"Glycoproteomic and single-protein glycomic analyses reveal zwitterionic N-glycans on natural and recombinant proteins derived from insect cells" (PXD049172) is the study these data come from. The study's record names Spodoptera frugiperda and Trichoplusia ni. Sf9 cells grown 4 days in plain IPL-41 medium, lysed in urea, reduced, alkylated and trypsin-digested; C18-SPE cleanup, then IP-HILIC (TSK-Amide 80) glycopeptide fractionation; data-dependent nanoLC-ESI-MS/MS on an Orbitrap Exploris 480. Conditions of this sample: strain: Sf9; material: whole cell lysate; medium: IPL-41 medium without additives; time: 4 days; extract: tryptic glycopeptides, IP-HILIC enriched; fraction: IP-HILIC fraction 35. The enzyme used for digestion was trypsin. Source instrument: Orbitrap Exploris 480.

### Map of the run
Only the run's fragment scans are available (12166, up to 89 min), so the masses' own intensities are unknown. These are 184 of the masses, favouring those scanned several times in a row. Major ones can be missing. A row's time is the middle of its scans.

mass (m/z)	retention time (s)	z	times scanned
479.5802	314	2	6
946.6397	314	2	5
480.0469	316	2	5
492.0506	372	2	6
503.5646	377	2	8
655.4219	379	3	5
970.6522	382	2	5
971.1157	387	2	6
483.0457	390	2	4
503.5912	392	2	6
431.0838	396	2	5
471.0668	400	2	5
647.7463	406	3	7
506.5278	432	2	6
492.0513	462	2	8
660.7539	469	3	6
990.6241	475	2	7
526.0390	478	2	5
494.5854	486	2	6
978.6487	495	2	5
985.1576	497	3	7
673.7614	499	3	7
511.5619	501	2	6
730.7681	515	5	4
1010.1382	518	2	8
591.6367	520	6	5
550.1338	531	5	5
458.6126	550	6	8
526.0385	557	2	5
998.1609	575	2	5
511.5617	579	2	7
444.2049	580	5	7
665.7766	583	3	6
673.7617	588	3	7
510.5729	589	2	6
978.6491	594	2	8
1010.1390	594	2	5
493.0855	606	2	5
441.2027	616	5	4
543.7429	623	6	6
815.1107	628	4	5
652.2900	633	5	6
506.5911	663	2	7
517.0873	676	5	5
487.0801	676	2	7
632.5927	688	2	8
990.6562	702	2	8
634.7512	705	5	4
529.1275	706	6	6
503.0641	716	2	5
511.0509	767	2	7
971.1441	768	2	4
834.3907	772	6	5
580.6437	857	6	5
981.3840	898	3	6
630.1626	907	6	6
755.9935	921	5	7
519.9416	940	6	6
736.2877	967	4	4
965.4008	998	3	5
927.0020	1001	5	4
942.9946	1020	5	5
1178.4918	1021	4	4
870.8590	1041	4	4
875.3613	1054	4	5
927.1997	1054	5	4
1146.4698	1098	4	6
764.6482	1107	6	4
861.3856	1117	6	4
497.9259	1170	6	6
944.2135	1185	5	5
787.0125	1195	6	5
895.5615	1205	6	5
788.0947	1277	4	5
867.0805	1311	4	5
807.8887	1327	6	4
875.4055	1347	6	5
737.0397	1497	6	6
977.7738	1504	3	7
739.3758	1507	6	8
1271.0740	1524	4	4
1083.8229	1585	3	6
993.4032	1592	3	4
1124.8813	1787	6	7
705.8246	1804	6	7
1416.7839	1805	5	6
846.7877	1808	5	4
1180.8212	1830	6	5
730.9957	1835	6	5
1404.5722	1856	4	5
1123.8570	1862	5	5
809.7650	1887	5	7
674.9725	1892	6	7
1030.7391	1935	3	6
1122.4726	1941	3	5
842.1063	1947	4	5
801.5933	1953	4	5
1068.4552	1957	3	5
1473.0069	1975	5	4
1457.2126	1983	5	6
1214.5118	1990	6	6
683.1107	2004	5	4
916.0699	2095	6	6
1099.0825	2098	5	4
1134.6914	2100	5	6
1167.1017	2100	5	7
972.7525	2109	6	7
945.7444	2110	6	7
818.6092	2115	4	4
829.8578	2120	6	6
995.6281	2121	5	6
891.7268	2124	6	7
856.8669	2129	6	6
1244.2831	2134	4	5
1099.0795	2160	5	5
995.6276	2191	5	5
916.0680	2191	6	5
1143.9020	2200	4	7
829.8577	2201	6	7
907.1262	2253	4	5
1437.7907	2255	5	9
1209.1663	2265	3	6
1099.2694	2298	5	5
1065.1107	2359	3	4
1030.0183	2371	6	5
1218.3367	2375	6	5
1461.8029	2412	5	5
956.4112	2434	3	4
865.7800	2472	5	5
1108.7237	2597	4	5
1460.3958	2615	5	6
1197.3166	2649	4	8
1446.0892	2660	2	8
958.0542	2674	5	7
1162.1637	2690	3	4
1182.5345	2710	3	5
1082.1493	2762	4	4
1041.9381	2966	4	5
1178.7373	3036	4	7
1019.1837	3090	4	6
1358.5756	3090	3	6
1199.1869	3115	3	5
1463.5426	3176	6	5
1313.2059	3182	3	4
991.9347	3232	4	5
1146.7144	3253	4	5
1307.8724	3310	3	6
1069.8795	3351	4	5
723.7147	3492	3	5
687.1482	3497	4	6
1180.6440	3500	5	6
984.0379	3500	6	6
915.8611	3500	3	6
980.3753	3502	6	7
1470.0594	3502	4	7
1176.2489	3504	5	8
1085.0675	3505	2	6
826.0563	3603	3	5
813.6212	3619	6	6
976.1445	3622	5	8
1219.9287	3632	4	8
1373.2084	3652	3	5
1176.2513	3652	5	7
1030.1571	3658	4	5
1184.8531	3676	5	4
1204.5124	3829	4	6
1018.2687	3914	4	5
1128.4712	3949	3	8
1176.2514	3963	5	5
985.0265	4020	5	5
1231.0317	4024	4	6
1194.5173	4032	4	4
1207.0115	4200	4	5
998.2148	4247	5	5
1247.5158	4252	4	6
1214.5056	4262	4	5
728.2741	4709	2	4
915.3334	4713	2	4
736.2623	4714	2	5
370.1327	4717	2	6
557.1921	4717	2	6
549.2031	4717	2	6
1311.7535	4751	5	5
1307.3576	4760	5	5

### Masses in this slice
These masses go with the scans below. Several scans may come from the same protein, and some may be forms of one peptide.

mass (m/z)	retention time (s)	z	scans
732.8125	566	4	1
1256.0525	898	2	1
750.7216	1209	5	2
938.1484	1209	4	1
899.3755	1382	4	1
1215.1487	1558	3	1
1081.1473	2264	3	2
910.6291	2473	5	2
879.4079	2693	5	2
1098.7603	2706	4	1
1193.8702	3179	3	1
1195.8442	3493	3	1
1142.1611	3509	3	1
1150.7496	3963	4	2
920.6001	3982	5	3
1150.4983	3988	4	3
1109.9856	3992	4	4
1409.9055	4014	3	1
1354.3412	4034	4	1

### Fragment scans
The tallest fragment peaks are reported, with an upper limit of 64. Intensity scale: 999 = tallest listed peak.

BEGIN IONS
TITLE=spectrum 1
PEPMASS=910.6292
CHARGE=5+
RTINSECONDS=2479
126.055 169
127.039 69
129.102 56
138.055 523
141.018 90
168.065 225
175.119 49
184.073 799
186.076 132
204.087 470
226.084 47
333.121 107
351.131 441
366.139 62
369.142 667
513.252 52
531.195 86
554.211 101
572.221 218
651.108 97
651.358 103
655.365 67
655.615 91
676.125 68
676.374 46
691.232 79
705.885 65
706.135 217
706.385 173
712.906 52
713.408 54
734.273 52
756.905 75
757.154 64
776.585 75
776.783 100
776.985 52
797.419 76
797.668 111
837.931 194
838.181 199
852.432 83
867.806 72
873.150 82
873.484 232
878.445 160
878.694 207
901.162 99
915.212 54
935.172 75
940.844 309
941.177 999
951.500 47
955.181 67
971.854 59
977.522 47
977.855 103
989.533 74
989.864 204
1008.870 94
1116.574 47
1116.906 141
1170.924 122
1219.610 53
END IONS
Assignment: RNNQPLEVKN(HexNAc4Hex6Fuc1)NTMPVIVIRPER selected as M+1 [fairly high]
What each peak is:
138.055,HexNAc fragment oxonium
168.065,HexNAc-2H2O oxonium
175.119,y(1)
186.076,HexNAc-H2O oxonium
204.087,HexNAc oxonium
366.139,HexHexNAc oxonium
513.252,b(4)
705.885,Y1^4
706.135,Y1^4 isotope
706.385,Y1^4 2nd isotope
712.906,y(12)^2
713.408,y(12)^2 isotope
852.432,b(7)
873.150,Y0^3
873.484,Y0^3 isotope
940.844,Y1^3
941.177,Y1^3 isotope
951.500,b(8)
989.533,Y1+Fuc^3
989.864,Y1+Fuc^3 isotope
1116.574,Y4^3
1116.906,Y4^3 isotope

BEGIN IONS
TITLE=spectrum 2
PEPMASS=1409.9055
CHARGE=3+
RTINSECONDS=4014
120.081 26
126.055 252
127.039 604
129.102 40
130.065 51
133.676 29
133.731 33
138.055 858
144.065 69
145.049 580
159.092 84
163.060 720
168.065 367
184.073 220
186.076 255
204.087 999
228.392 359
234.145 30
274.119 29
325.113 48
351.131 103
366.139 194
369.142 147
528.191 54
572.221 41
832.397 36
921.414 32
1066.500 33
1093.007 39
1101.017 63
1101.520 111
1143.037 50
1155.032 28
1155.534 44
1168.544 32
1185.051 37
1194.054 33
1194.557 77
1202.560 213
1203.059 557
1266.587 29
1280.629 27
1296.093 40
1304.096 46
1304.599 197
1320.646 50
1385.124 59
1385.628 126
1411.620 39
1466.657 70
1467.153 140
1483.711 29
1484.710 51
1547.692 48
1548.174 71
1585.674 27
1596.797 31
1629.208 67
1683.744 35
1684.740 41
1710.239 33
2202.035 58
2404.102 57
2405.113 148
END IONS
Assignment: WSSGGDAFLYSFEHVGN(HexNAc2Hex10)LSK [fairly high]
What each peak is:
120.081,immonium F
129.102,y(1)-H2O
138.055,HexNAc fragment oxonium
144.065,HexNAc fragment oxonium
159.092,immonium W
168.065,HexNAc-2H2O oxonium
186.076,HexNAc-H2O oxonium
204.087,HexNAc oxonium
234.145,y(2)
274.119,b(2)
366.139,HexHexNAc oxonium
528.191,Hex2HexNAc oxonium
921.414,b(9)
1101.017,Y0^2
1101.520,Y0^2 isotope
1202.560,Y1^2
1203.059,Y1^2 isotope
1280.629,y(11)
1304.096,Y2^2
1385.124,Y3^2
1385.628,Y3^2 isotope
1683.744,b(15)
1684.740,b(15) isotope
2404.102,Y1
2405.113,Y1 isotope

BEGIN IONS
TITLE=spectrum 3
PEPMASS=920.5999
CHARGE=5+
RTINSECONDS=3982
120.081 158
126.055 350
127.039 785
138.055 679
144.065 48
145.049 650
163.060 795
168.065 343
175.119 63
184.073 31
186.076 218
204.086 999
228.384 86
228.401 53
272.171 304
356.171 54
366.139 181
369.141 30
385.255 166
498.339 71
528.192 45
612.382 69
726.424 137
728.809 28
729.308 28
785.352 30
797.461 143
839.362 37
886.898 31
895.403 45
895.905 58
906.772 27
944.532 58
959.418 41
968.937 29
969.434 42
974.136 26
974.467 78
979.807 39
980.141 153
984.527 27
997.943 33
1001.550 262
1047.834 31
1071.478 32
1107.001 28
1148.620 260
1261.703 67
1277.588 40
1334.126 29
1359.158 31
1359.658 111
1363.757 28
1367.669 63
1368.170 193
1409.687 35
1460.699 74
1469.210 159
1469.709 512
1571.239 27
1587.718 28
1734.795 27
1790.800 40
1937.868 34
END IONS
Assignment: FAHGSDKTDANN(HexNAc2Hex9)NTLFGFANNLLPR [fairly high]
What each peak is:
120.081,immonium F
138.055,HexNAc fragment oxonium
144.065,HexNAc fragment oxonium
168.065,HexNAc-2H2O oxonium
175.119,y(1)
186.076,HexNAc-H2O oxonium
204.086,HexNAc oxonium
272.171,y(2)
356.171,b(3)
366.139,HexHexNAc oxonium
385.255,y(3)
498.339,y(4)
528.192,Hex2HexNAc oxonium
612.382,y(5)
726.424,y(6)
728.809,b(14)-NH3^2
729.308,b(14)-NH3^2 isotope
785.352,b(15)-NH3^2
797.461,y(7)
886.898,b(17)-H2O^2
895.905,b(17)^2
944.532,y(8)
959.418,b(9)
969.434,b(18)^2
979.807,Y1^3
984.527,y(9)-NH3
1001.550,y(9)
1148.620,y(10)
1261.703,y(11)
1367.669,Y0^2
1368.170,Y0^2 isotope
1469.210,Y1^2
1469.709,Y1^2 isotope
1790.800,b(17)
1937.868,b(18)

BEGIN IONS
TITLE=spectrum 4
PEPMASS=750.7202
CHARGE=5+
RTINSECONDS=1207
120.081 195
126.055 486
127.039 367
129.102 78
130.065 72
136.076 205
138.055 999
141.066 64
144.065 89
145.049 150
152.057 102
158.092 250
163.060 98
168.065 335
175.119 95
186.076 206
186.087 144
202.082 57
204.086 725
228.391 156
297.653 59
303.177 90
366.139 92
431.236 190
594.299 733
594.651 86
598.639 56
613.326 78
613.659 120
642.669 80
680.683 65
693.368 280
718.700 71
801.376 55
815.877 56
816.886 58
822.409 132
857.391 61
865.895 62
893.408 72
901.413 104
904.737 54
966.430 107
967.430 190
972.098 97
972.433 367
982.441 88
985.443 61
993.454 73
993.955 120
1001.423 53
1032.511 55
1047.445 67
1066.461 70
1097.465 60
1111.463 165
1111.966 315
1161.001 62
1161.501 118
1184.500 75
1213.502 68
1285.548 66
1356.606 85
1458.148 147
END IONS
Assignment: none found

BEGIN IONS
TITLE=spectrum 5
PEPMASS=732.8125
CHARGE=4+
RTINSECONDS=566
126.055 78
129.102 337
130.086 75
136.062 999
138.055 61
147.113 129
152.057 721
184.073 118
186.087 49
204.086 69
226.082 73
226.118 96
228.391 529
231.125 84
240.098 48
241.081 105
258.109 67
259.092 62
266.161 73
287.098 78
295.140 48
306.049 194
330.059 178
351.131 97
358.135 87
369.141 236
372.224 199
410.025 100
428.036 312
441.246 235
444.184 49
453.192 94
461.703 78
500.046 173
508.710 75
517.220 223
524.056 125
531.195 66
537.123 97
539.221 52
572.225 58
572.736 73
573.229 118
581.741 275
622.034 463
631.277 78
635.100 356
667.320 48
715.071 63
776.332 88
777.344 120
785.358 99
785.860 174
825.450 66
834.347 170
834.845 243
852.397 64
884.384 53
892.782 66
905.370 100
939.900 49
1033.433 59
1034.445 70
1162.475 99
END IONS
Assignment: KHHDEEEQEVN(deam)GNAEEEANAKS(ph)PQK [medium]; else KHHDEEEQEVNGN(deam)AEEEANAKS(ph)PQK [very low]
What each peak is, taking the likeliest candidate:
129.102,y(1)-H2O
130.086,y(1)-NH3
147.113,y(1)
266.161,b(2)
287.098,internal N(deam)GN
358.135,internal N(deam)GNA
372.224,y(3)
441.246,y(4)-H3PO4
444.184,b(7)-H2O^2
453.192,b(7)^2
508.710,b(8)-NH3^2
517.220,b(8)^2
539.221,y(4)
572.736,b(9)-H2O^2
573.229,b(9)-NH3^2
581.741,b(9)^2
631.277,b(10)^2
667.320,y(5)
776.332,b(6)
785.358,y(15)-H3PO4^2
785.860,y(15)-H3PO4^2 isotope
825.450,y(8)-H3PO4
834.347,y(15)^2
834.845,y(15)^2 isotope
852.397,y(7)
905.370,b(7)
939.900,y(17)-NH3^2
1033.433,b(8)
1034.445,b(8) isotope
1162.475,b(9)

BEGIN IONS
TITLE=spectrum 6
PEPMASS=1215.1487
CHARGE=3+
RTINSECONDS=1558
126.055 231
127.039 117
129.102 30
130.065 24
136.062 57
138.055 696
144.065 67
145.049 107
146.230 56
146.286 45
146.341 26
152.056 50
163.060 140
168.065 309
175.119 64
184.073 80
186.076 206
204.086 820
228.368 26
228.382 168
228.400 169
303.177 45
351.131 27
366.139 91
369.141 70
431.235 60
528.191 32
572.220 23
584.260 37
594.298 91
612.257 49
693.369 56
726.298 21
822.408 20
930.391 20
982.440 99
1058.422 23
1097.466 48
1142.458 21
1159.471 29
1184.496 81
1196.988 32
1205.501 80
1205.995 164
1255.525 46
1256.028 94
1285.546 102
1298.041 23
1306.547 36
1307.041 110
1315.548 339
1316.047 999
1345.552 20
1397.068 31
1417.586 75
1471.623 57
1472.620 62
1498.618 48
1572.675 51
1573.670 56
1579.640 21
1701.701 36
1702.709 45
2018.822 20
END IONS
Assignment: not identified

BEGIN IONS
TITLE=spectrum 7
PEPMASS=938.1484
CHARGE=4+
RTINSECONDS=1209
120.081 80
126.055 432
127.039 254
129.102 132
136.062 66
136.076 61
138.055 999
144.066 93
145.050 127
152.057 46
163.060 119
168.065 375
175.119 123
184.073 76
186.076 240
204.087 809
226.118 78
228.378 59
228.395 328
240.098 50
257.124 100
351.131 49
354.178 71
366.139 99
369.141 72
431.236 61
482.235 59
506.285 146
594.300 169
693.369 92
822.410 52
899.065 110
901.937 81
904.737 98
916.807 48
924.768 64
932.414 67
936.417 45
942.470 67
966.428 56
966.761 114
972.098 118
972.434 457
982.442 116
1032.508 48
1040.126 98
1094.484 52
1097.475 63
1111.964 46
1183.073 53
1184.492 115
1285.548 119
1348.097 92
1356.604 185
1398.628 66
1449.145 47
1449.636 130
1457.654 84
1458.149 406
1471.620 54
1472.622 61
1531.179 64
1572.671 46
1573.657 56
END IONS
Assignment: none found

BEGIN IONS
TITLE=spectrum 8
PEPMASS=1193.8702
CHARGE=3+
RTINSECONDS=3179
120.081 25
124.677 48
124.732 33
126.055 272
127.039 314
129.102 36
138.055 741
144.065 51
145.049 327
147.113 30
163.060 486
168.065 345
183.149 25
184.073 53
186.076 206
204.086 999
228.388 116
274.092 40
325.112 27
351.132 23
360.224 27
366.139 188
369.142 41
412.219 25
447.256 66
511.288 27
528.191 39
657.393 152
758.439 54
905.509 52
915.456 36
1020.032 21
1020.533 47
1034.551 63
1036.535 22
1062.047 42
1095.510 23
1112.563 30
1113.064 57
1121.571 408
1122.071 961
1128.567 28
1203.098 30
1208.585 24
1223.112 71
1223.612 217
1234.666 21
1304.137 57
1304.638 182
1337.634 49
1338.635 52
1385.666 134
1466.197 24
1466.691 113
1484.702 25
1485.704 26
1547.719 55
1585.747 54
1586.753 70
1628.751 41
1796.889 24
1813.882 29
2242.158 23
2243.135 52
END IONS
Assignment: RNTNATFSIEFTPISNVK, glycosylated (about 1541 Da of glycan, composition uncertain) [fairly high]
What each peak is:
120.081,immonium F
129.102,y(1)-H2O
138.055,HexNAc fragment oxonium
144.065,HexNAc fragment oxonium
147.113,y(1)
168.065,HexNAc-2H2O oxonium
186.076,HexNAc-H2O oxonium
204.086,HexNAc oxonium
360.224,y(3)
366.139,HexHexNAc oxonium
412.219,internal PISN
447.256,y(4)
511.288,internal PISNV
528.191,Hex2HexNAc oxonium
657.393,y(6)
758.439,y(7)
905.509,y(8)
1020.032,Y0^2
1020.533,Y0^2 isotope
1034.551,y(9)
1121.571,Y1^2
1122.071,Y1^2 isotope
1223.112,Y2^2
1234.666,y(11)
1304.137,Y3^2
1466.197,Y5^2

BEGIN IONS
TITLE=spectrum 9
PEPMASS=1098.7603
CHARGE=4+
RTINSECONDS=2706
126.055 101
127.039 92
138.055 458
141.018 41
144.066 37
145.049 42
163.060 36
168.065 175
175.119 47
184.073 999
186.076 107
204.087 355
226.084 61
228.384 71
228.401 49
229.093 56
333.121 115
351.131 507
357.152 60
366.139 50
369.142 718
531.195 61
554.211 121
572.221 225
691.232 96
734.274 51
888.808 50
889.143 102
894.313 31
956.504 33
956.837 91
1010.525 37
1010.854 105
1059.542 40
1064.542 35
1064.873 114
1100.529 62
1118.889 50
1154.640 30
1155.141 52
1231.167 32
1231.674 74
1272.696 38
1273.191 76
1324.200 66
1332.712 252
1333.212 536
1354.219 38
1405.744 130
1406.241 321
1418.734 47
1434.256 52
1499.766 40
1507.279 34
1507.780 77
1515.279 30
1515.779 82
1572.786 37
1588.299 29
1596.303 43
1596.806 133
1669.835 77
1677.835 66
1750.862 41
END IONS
Assignment: no peptide assigned

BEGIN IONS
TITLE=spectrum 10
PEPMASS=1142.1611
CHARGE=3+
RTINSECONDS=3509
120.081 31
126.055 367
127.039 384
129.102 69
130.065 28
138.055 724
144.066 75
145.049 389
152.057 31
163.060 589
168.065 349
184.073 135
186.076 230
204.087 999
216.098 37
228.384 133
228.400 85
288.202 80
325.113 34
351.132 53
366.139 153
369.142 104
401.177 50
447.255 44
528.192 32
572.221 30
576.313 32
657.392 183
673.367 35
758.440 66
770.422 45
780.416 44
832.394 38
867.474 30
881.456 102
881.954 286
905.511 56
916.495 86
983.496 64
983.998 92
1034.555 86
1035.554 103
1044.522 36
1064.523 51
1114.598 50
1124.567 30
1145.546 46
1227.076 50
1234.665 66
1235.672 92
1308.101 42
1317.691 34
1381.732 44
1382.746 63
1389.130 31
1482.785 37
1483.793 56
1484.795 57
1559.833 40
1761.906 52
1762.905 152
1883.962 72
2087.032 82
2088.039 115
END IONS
Assignment: no reliable match

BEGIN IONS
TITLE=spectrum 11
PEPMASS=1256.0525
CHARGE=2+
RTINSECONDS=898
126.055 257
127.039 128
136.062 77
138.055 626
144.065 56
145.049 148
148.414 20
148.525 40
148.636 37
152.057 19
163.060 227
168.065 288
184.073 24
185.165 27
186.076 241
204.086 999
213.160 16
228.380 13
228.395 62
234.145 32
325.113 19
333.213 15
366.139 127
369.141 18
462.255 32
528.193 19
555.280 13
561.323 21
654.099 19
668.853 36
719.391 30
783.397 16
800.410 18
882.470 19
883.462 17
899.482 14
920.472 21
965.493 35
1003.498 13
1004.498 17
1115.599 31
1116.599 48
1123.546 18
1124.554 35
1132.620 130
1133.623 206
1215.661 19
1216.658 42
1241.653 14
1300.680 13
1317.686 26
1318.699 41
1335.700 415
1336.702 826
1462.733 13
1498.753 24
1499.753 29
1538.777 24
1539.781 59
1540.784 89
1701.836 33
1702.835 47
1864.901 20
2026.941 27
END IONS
Assignment: VLSN(HexNAc2Hex6)GTVEVSK [fairly high]
What each peak is:
138.055,HexNAc fragment oxonium
144.065,HexNAc fragment oxonium
168.065,HexNAc-2H2O oxonium
185.165,a(2)
186.076,HexNAc-H2O oxonium
204.086,HexNAc oxonium
213.160,b(2)
234.145,y(2)
333.213,y(3)
366.139,HexHexNAc oxonium
462.255,y(4)
528.193,Hex2HexNAc oxonium
555.280,b(6)-NH3
561.323,y(5)
719.391,y(7)
800.410,b(8)
899.482,b(9)
920.472,y(9)
1132.620,Y0
1335.700,Y1
1538.777,Y2

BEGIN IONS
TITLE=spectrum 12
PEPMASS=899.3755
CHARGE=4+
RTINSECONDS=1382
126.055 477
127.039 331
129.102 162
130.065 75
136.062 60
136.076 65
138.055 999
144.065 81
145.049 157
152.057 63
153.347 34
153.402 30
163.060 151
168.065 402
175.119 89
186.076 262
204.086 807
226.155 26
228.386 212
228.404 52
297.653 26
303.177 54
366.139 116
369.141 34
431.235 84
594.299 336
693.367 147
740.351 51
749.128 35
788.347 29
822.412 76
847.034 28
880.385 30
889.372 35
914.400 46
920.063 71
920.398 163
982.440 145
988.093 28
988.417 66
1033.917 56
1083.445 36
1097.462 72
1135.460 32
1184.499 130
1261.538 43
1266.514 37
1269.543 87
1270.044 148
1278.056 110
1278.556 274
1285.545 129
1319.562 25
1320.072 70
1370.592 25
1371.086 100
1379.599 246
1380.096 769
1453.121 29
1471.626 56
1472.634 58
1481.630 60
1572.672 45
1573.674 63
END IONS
Assignment: KVC(cam)TNHNETWTSDC(cam)EVYQQR, glycosylated (about 1038 Da of glycan, composition uncertain), taking the precursor as the M+1 isotope peak [fairly high]
What each peak is:
136.076,immonium Y
138.055,HexNAc fragment oxonium
144.065,HexNAc fragment oxonium
168.065,HexNAc-2H2O oxonium
175.119,y(1)
186.076,HexNAc-H2O oxonium
204.086,HexNAc oxonium
297.653,y(4)^2
303.177,y(2)
366.139,HexHexNAc oxonium
431.235,y(3)
594.299,y(4)
693.367,y(5)
740.351,b(6)
822.412,y(6)
920.063,Y1^3
920.398,Y1^3 isotope
982.440,y(7)
1097.462,y(8)
1184.499,y(9)
1278.056,Y0^2
1278.556,Y0^2 isotope
1285.545,y(10)
1379.599,Y1^2
1380.096,Y1^2 isotope
1471.626,y(11)
1472.634,y(11) isotope
1572.672,y(12)
1573.674,b(13)

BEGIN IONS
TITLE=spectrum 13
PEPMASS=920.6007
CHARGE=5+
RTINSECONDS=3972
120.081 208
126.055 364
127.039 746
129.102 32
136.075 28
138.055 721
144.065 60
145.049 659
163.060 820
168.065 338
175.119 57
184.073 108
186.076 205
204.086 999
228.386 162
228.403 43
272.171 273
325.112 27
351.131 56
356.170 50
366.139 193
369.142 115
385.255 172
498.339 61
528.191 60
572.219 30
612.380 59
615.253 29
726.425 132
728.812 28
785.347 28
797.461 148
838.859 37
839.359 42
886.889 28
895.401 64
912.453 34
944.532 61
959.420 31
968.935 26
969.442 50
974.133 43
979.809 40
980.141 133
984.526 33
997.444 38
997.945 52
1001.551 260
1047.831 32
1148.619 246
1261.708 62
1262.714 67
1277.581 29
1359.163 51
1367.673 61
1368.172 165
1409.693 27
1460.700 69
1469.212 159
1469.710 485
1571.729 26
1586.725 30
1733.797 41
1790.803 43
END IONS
Assignment: FAHGSDKTDANN(HexNAc2Hex9)NTLFGFANNLLPR [fairly high]
What each peak is:
120.081,immonium F
138.055,HexNAc fragment oxonium
144.065,HexNAc fragment oxonium
168.065,HexNAc-2H2O oxonium
175.119,y(1)
186.076,HexNAc-H2O oxonium
204.086,HexNAc oxonium
272.171,y(2)
356.170,b(3)
366.139,HexHexNAc oxonium
385.255,y(3)
498.339,y(4)
528.191,Hex2HexNAc oxonium
612.380,y(5)
615.253,b(6)
726.425,y(6)
728.812,b(14)-NH3^2
785.347,b(15)-NH3^2
797.461,y(7)
944.532,y(8)
959.420,b(9)
969.442,b(18)^2
979.809,Y1^3
980.141,Y1^3 isotope
984.526,y(9)-NH3
1001.551,y(9)
1148.619,y(10)
1261.708,y(11)
1262.714,y(11) isotope
1367.673,Y0^2
1368.172,Y0^2 isotope
1469.212,Y1^2
1469.710,Y1^2 isotope
1586.725,b(15)
1733.797,b(16)
1790.803,b(17)

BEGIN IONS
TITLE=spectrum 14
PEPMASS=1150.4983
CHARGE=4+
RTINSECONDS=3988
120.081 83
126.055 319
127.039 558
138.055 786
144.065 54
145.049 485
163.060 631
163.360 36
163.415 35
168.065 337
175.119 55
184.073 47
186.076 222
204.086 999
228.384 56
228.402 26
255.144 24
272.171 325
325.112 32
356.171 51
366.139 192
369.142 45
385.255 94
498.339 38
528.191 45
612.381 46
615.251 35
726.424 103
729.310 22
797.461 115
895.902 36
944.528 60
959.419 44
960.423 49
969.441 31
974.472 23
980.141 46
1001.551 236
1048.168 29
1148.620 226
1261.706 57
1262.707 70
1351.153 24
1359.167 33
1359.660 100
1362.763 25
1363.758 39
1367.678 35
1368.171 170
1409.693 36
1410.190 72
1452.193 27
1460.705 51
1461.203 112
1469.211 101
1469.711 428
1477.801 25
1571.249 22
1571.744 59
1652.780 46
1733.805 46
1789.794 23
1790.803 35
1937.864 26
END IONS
Assignment: FAHGSDKTDANN(HexNAc2Hex9)NTLFGFANNLLPR [fairly high]
What each peak is:
120.081,immonium F
138.055,HexNAc fragment oxonium
144.065,HexNAc fragment oxonium
168.065,HexNAc-2H2O oxonium
175.119,y(1)
186.076,HexNAc-H2O oxonium
204.086,HexNAc oxonium
255.144,y(2)-NH3
272.171,y(2)
356.171,b(3)
366.139,HexHexNAc oxonium
385.255,y(3)
498.339,y(4)
528.191,Hex2HexNAc oxonium
612.381,y(5)
615.251,b(6)
726.424,y(6)
797.461,y(7)
895.902,b(17)^2
944.528,y(8)
959.419,b(9)
960.423,b(9) isotope
969.441,b(18)^2
1001.551,y(9)
1148.620,y(10)
1261.706,y(11)
1262.707,y(11) isotope
1367.678,Y0^2
1469.211,Y1^2
1790.803,b(17)
1937.864,b(18)

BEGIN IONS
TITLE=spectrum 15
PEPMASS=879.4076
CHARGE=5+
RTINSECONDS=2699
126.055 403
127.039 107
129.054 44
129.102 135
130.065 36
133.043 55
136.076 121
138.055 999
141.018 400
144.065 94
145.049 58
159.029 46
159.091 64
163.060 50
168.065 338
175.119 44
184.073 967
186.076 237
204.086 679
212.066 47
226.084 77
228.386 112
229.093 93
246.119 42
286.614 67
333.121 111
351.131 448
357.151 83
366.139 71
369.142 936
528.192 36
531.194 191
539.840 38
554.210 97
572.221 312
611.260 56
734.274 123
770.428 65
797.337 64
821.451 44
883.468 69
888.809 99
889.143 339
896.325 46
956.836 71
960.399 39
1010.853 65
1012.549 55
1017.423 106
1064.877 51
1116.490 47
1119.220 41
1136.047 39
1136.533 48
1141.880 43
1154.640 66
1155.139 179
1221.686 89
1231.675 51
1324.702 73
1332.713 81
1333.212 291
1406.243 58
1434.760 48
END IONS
Assignment: none found

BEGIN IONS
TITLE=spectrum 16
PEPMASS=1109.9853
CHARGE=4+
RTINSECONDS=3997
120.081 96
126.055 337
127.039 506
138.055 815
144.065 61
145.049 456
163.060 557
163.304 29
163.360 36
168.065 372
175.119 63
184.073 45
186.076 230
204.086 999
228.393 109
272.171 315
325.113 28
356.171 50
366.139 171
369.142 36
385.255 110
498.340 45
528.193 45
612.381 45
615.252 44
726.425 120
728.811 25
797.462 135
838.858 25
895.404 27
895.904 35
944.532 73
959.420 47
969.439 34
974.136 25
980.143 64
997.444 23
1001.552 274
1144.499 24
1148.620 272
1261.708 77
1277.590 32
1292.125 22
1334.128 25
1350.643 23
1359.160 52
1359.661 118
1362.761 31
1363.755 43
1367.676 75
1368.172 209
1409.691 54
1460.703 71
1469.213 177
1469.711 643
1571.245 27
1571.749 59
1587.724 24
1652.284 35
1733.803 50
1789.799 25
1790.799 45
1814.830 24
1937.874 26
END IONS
Assignment: FAHGSDKTDANN(HexNAc2Hex8)NTLFGFANNLLPR [fairly high]
What each peak is:
120.081,immonium F
138.055,HexNAc fragment oxonium
144.065,HexNAc fragment oxonium
168.065,HexNAc-2H2O oxonium
175.119,y(1)
186.076,HexNAc-H2O oxonium
204.086,HexNAc oxonium
272.171,y(2)
356.171,b(3)
366.139,HexHexNAc oxonium
385.255,y(3)
498.340,y(4)
528.193,Hex2HexNAc oxonium
612.381,y(5)
615.252,b(6)
726.425,y(6)
728.811,b(14)-NH3^2
797.462,y(7)
895.904,b(17)^2
944.532,y(8)
959.420,b(9)
969.439,b(18)^2
1001.552,y(9)
1144.499,b(11)
1148.620,y(10)
1261.708,y(11)
1362.761,y(12)
1363.755,y(12) isotope
1367.676,Y0^2
1368.172,Y0^2 isotope
1469.213,Y1^2
1790.799,b(17)
1937.874,b(18)

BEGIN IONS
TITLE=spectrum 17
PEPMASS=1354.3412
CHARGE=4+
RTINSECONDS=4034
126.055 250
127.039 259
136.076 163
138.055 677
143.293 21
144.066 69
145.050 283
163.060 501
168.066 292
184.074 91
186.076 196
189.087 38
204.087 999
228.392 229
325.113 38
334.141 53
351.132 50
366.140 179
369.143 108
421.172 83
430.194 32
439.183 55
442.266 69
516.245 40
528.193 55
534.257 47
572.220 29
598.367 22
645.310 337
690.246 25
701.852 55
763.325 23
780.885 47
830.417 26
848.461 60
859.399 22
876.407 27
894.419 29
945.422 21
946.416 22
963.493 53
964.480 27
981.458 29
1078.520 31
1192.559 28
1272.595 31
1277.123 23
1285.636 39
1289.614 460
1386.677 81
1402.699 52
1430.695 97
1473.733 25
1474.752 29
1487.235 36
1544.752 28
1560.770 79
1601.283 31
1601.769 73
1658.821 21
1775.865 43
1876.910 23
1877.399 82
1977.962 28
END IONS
Assignment: unassigned

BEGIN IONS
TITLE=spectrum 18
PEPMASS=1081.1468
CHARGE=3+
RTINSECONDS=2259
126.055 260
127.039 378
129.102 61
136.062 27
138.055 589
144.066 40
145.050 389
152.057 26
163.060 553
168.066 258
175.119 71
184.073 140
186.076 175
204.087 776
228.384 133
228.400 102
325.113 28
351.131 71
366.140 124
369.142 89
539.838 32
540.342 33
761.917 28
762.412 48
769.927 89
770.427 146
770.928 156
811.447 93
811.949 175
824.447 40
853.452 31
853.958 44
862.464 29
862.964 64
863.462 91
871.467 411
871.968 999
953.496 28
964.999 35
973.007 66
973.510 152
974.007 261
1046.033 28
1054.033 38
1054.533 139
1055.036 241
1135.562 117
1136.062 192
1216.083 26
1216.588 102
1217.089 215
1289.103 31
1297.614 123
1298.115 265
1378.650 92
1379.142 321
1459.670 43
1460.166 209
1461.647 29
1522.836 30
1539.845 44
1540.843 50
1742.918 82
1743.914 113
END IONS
Assignment: not identified

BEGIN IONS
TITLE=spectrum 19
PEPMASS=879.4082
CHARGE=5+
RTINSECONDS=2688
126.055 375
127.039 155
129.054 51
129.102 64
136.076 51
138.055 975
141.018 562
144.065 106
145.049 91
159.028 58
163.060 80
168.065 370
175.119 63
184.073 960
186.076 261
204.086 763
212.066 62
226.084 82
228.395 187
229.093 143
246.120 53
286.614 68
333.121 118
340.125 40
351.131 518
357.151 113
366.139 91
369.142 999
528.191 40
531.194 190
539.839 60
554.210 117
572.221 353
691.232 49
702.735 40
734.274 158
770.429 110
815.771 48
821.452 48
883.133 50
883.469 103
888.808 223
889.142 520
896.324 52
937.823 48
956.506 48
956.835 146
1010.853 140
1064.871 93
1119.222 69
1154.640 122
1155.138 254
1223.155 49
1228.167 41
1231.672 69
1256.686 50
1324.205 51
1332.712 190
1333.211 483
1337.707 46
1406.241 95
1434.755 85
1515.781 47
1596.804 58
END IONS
Assignment: NNQPLEVKN(HexNAc4Hex6Fuc1)NTMPVIVIRPER selected as M+1 [fairly high]
What each peak is:
138.055,HexNAc fragment oxonium
144.065,HexNAc fragment oxonium
168.065,HexNAc-2H2O oxonium
175.119,y(1)
186.076,HexNAc-H2O oxonium
204.086,HexNAc oxonium
212.066,b(2)-NH3
229.093,b(2)
340.125,b(3)-NH3
357.151,b(3)
366.139,HexHexNAc oxonium
528.191,Hex2HexNAc oxonium
539.839,y(9)^2
888.808,Y1^3
889.142,Y1^3 isotope
956.506,Y2^3
956.835,Y2^3 isotope
1332.712,Y1^2
1333.211,Y1^2 isotope

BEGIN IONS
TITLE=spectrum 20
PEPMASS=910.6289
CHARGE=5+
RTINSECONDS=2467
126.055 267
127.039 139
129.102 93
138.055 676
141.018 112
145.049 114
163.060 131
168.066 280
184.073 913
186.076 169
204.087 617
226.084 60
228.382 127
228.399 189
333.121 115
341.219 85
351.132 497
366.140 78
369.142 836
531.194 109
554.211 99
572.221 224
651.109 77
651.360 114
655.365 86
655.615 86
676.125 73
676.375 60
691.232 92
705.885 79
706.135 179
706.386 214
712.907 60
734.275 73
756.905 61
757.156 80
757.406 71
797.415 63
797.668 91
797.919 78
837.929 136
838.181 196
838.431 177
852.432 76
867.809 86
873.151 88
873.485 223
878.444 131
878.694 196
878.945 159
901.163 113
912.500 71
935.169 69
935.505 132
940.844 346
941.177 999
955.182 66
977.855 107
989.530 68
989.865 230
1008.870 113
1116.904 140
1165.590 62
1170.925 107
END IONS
Assignment: none found

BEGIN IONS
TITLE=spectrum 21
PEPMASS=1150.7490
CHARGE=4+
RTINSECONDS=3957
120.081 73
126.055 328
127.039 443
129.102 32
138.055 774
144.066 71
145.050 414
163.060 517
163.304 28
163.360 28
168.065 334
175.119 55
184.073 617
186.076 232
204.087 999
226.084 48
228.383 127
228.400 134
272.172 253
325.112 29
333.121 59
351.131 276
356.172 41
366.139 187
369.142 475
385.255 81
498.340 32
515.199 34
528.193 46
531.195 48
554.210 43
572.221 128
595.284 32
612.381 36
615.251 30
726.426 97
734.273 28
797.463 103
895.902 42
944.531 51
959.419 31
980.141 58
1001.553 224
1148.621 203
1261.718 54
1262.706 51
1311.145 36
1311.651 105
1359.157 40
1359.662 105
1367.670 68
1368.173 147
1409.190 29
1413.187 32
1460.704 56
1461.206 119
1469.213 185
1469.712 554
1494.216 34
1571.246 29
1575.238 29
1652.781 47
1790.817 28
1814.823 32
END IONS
Assignment: FAHGSDKTDANN(HexNAc2Hex9)NTLFGFANNLLPR selected as M+1 [fairly high]
What each peak is:
120.081,immonium F
138.055,HexNAc fragment oxonium
144.066,HexNAc fragment oxonium
168.065,HexNAc-2H2O oxonium
175.119,y(1)
186.076,HexNAc-H2O oxonium
204.087,HexNAc oxonium
272.172,y(2)
356.172,b(3)
366.139,HexHexNAc oxonium
385.255,y(3)
498.340,y(4)
528.193,Hex2HexNAc oxonium
612.381,y(5)
615.251,b(6)
726.426,y(6)
797.463,y(7)
895.902,b(17)^2
944.531,y(8)
959.419,b(9)
1001.553,y(9)
1148.621,y(10)
1367.670,Y0^2
1368.173,Y0^2 isotope
1469.213,Y1^2
1469.712,Y1^2 isotope
1790.817,b(17)

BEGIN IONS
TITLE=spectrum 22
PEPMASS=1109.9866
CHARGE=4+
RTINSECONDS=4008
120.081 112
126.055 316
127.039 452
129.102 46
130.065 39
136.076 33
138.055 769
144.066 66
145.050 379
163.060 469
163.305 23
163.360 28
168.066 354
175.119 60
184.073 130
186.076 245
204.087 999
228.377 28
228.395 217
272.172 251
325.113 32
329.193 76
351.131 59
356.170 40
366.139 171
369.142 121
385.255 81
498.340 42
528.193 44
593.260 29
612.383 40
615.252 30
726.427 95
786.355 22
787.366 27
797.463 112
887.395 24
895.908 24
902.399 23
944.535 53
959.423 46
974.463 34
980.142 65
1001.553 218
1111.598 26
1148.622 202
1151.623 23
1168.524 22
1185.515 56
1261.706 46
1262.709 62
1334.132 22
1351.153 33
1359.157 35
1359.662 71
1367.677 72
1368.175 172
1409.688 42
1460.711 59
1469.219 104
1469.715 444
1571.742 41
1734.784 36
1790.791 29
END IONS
Assignment: FAHGSDKTDANN(HexNAc2Hex8)NTLFGFANNLLPR [fairly high]
What each peak is:
120.081,immonium F
138.055,HexNAc fragment oxonium
144.066,HexNAc fragment oxonium
168.066,HexNAc-2H2O oxonium
175.119,y(1)
186.076,HexNAc-H2O oxonium
204.087,HexNAc oxonium
272.172,y(2)
356.170,b(3)
366.139,HexHexNAc oxonium
385.255,y(3)
498.340,y(4)
528.193,Hex2HexNAc oxonium
612.383,y(5)
615.252,b(6)
726.427,y(6)
797.463,y(7)
887.395,b(17)-NH3^2
895.908,b(17)^2
944.535,y(8)
959.423,b(9)
1001.553,y(9)
1148.622,y(10)
1261.706,y(11)
1262.709,y(11) isotope
1367.677,Y0^2
1368.175,Y0^2 isotope
1469.219,Y1^2

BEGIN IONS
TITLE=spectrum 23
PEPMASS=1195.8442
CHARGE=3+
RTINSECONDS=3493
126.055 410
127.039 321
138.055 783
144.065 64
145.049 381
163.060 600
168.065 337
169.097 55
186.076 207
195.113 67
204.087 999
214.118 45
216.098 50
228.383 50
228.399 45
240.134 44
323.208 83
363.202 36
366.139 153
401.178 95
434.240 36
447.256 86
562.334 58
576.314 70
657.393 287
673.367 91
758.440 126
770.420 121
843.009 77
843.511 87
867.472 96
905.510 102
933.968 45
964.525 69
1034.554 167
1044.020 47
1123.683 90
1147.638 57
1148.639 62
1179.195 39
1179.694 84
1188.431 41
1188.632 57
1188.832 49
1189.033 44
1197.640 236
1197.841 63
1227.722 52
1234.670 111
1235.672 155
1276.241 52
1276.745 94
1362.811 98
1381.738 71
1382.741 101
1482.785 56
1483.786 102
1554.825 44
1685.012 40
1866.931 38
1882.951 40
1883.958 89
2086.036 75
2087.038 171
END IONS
Assignment: NTN(HexNAc2Hex8)ATFSIEFTPISNVK [fairly high]
What each peak is:
138.055,HexNAc fragment oxonium
144.065,HexNAc fragment oxonium
168.065,HexNAc-2H2O oxonium
186.076,HexNAc-H2O oxonium
204.087,HexNAc oxonium
214.118,internal NV
216.098,b(2)
366.139,HexHexNAc oxonium
401.178,b(4)
447.256,y(4)
657.393,y(6)
758.440,y(7)
905.510,y(8)
1034.554,y(9)
1147.638,y(10)
1148.639,y(10) isotope
1234.670,y(11)
1235.672,y(11) isotope
1381.738,y(12)
1382.741,y(12) isotope
1482.785,y(13)
1882.951,Y0
1883.958,Y0 isotope
2086.036,Y1
2087.038,Y1 isotope

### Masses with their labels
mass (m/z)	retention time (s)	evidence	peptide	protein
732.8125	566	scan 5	KHHDEEEQEVN(deam)GNAEEEANAKS(ph)PQK (uncertain)	SFRICE030032.2 (A0A2H1WKW0)
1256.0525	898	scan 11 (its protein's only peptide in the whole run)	VLSN(HexNAc2Hex6)GTVEVSK	Hemolin (A0A9R0D569) (rests on one peptide)
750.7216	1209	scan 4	unknown	-
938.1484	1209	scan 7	unknown	-
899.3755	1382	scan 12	KVC(cam)TNHNETWTSDC(cam)EVYQQR carrying about 1038 Da of N-glycan of unsettled composition, taking the precursor as the M+1 isotope peak	SPARC (A0A9R0D5F5)
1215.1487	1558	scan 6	unknown	-
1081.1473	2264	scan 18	unknown	-
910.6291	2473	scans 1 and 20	RNNQPLEVKN(HexNAc4Hex6Fuc1)NTMPVIVIRPER selected as M+1	Ileal sodium/bile acid cotransporter (A0A9R0DUF0)
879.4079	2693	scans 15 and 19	NNQPLEVKN(HexNAc4Hex6Fuc1)NTMPVIVIRPER selected as M+1	Ileal sodium/bile acid cotransporter (A0A9R0DUF0)
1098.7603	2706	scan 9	unknown	-
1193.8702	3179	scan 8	RNTNATFSIEFTPISNVK, glycosylated (about 1541 Da of glycan, composition uncertain)	Ecdysteroid-regulated 16 kDa protein (A0A2H1VE72)
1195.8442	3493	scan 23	NTN(HexNAc2Hex8)ATFSIEFTPISNVK	Ecdysteroid-regulated 16 kDa protein (A0A2H1VE72)
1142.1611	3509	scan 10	unknown	-
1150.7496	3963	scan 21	FAHGSDKTDANN(HexNAc2Hex9)NTLFGFANNLLPR selected as M+1	Liver carboxylesterase 1F isoform X1 (A0A9R0D602)
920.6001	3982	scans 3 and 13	FAHGSDKTDANN(HexNAc2Hex9)NTLFGFANNLLPR	Liver carboxylesterase 1F isoform X1 (A0A9R0D602)
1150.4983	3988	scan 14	FAHGSDKTDANN(HexNAc2Hex9)NTLFGFANNLLPR	Liver carboxylesterase 1F isoform X1 (A0A9R0D602)
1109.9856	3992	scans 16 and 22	FAHGSDKTDANN(HexNAc2Hex8)NTLFGFANNLLPR	Liver carboxylesterase 1F isoform X1 (A0A9R0D602)
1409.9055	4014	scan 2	WSSGGDAFLYSFEHVGN(HexNAc2Hex10)LSK	Liver carboxylesterase 1F isoform X1 (A0A9R0D602)
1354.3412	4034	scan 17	unknown	-

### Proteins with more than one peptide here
- Scans 1 and 19: 2 peptides of Ileal sodium/bile acid cotransporter (LOC118270327, A0A9R0DUF0). These scans cover residues 116-137 of its 493 residues.
- Scans 2, 3, 13, 14, 16, 21 and 22: 2 peptides of Liver carboxylesterase 1F isoform X1 (LOC118269824, A0A9R0D602). These scans cover residues 461-480 and 557-581 of its 685 residues.
- Scans 8 and 23: 2 peptides of Ecdysteroid-regulated 16 kDa protein (LOC118267732, A0A2H1VE72). These scans cover residues 48-65 of its 146 residues.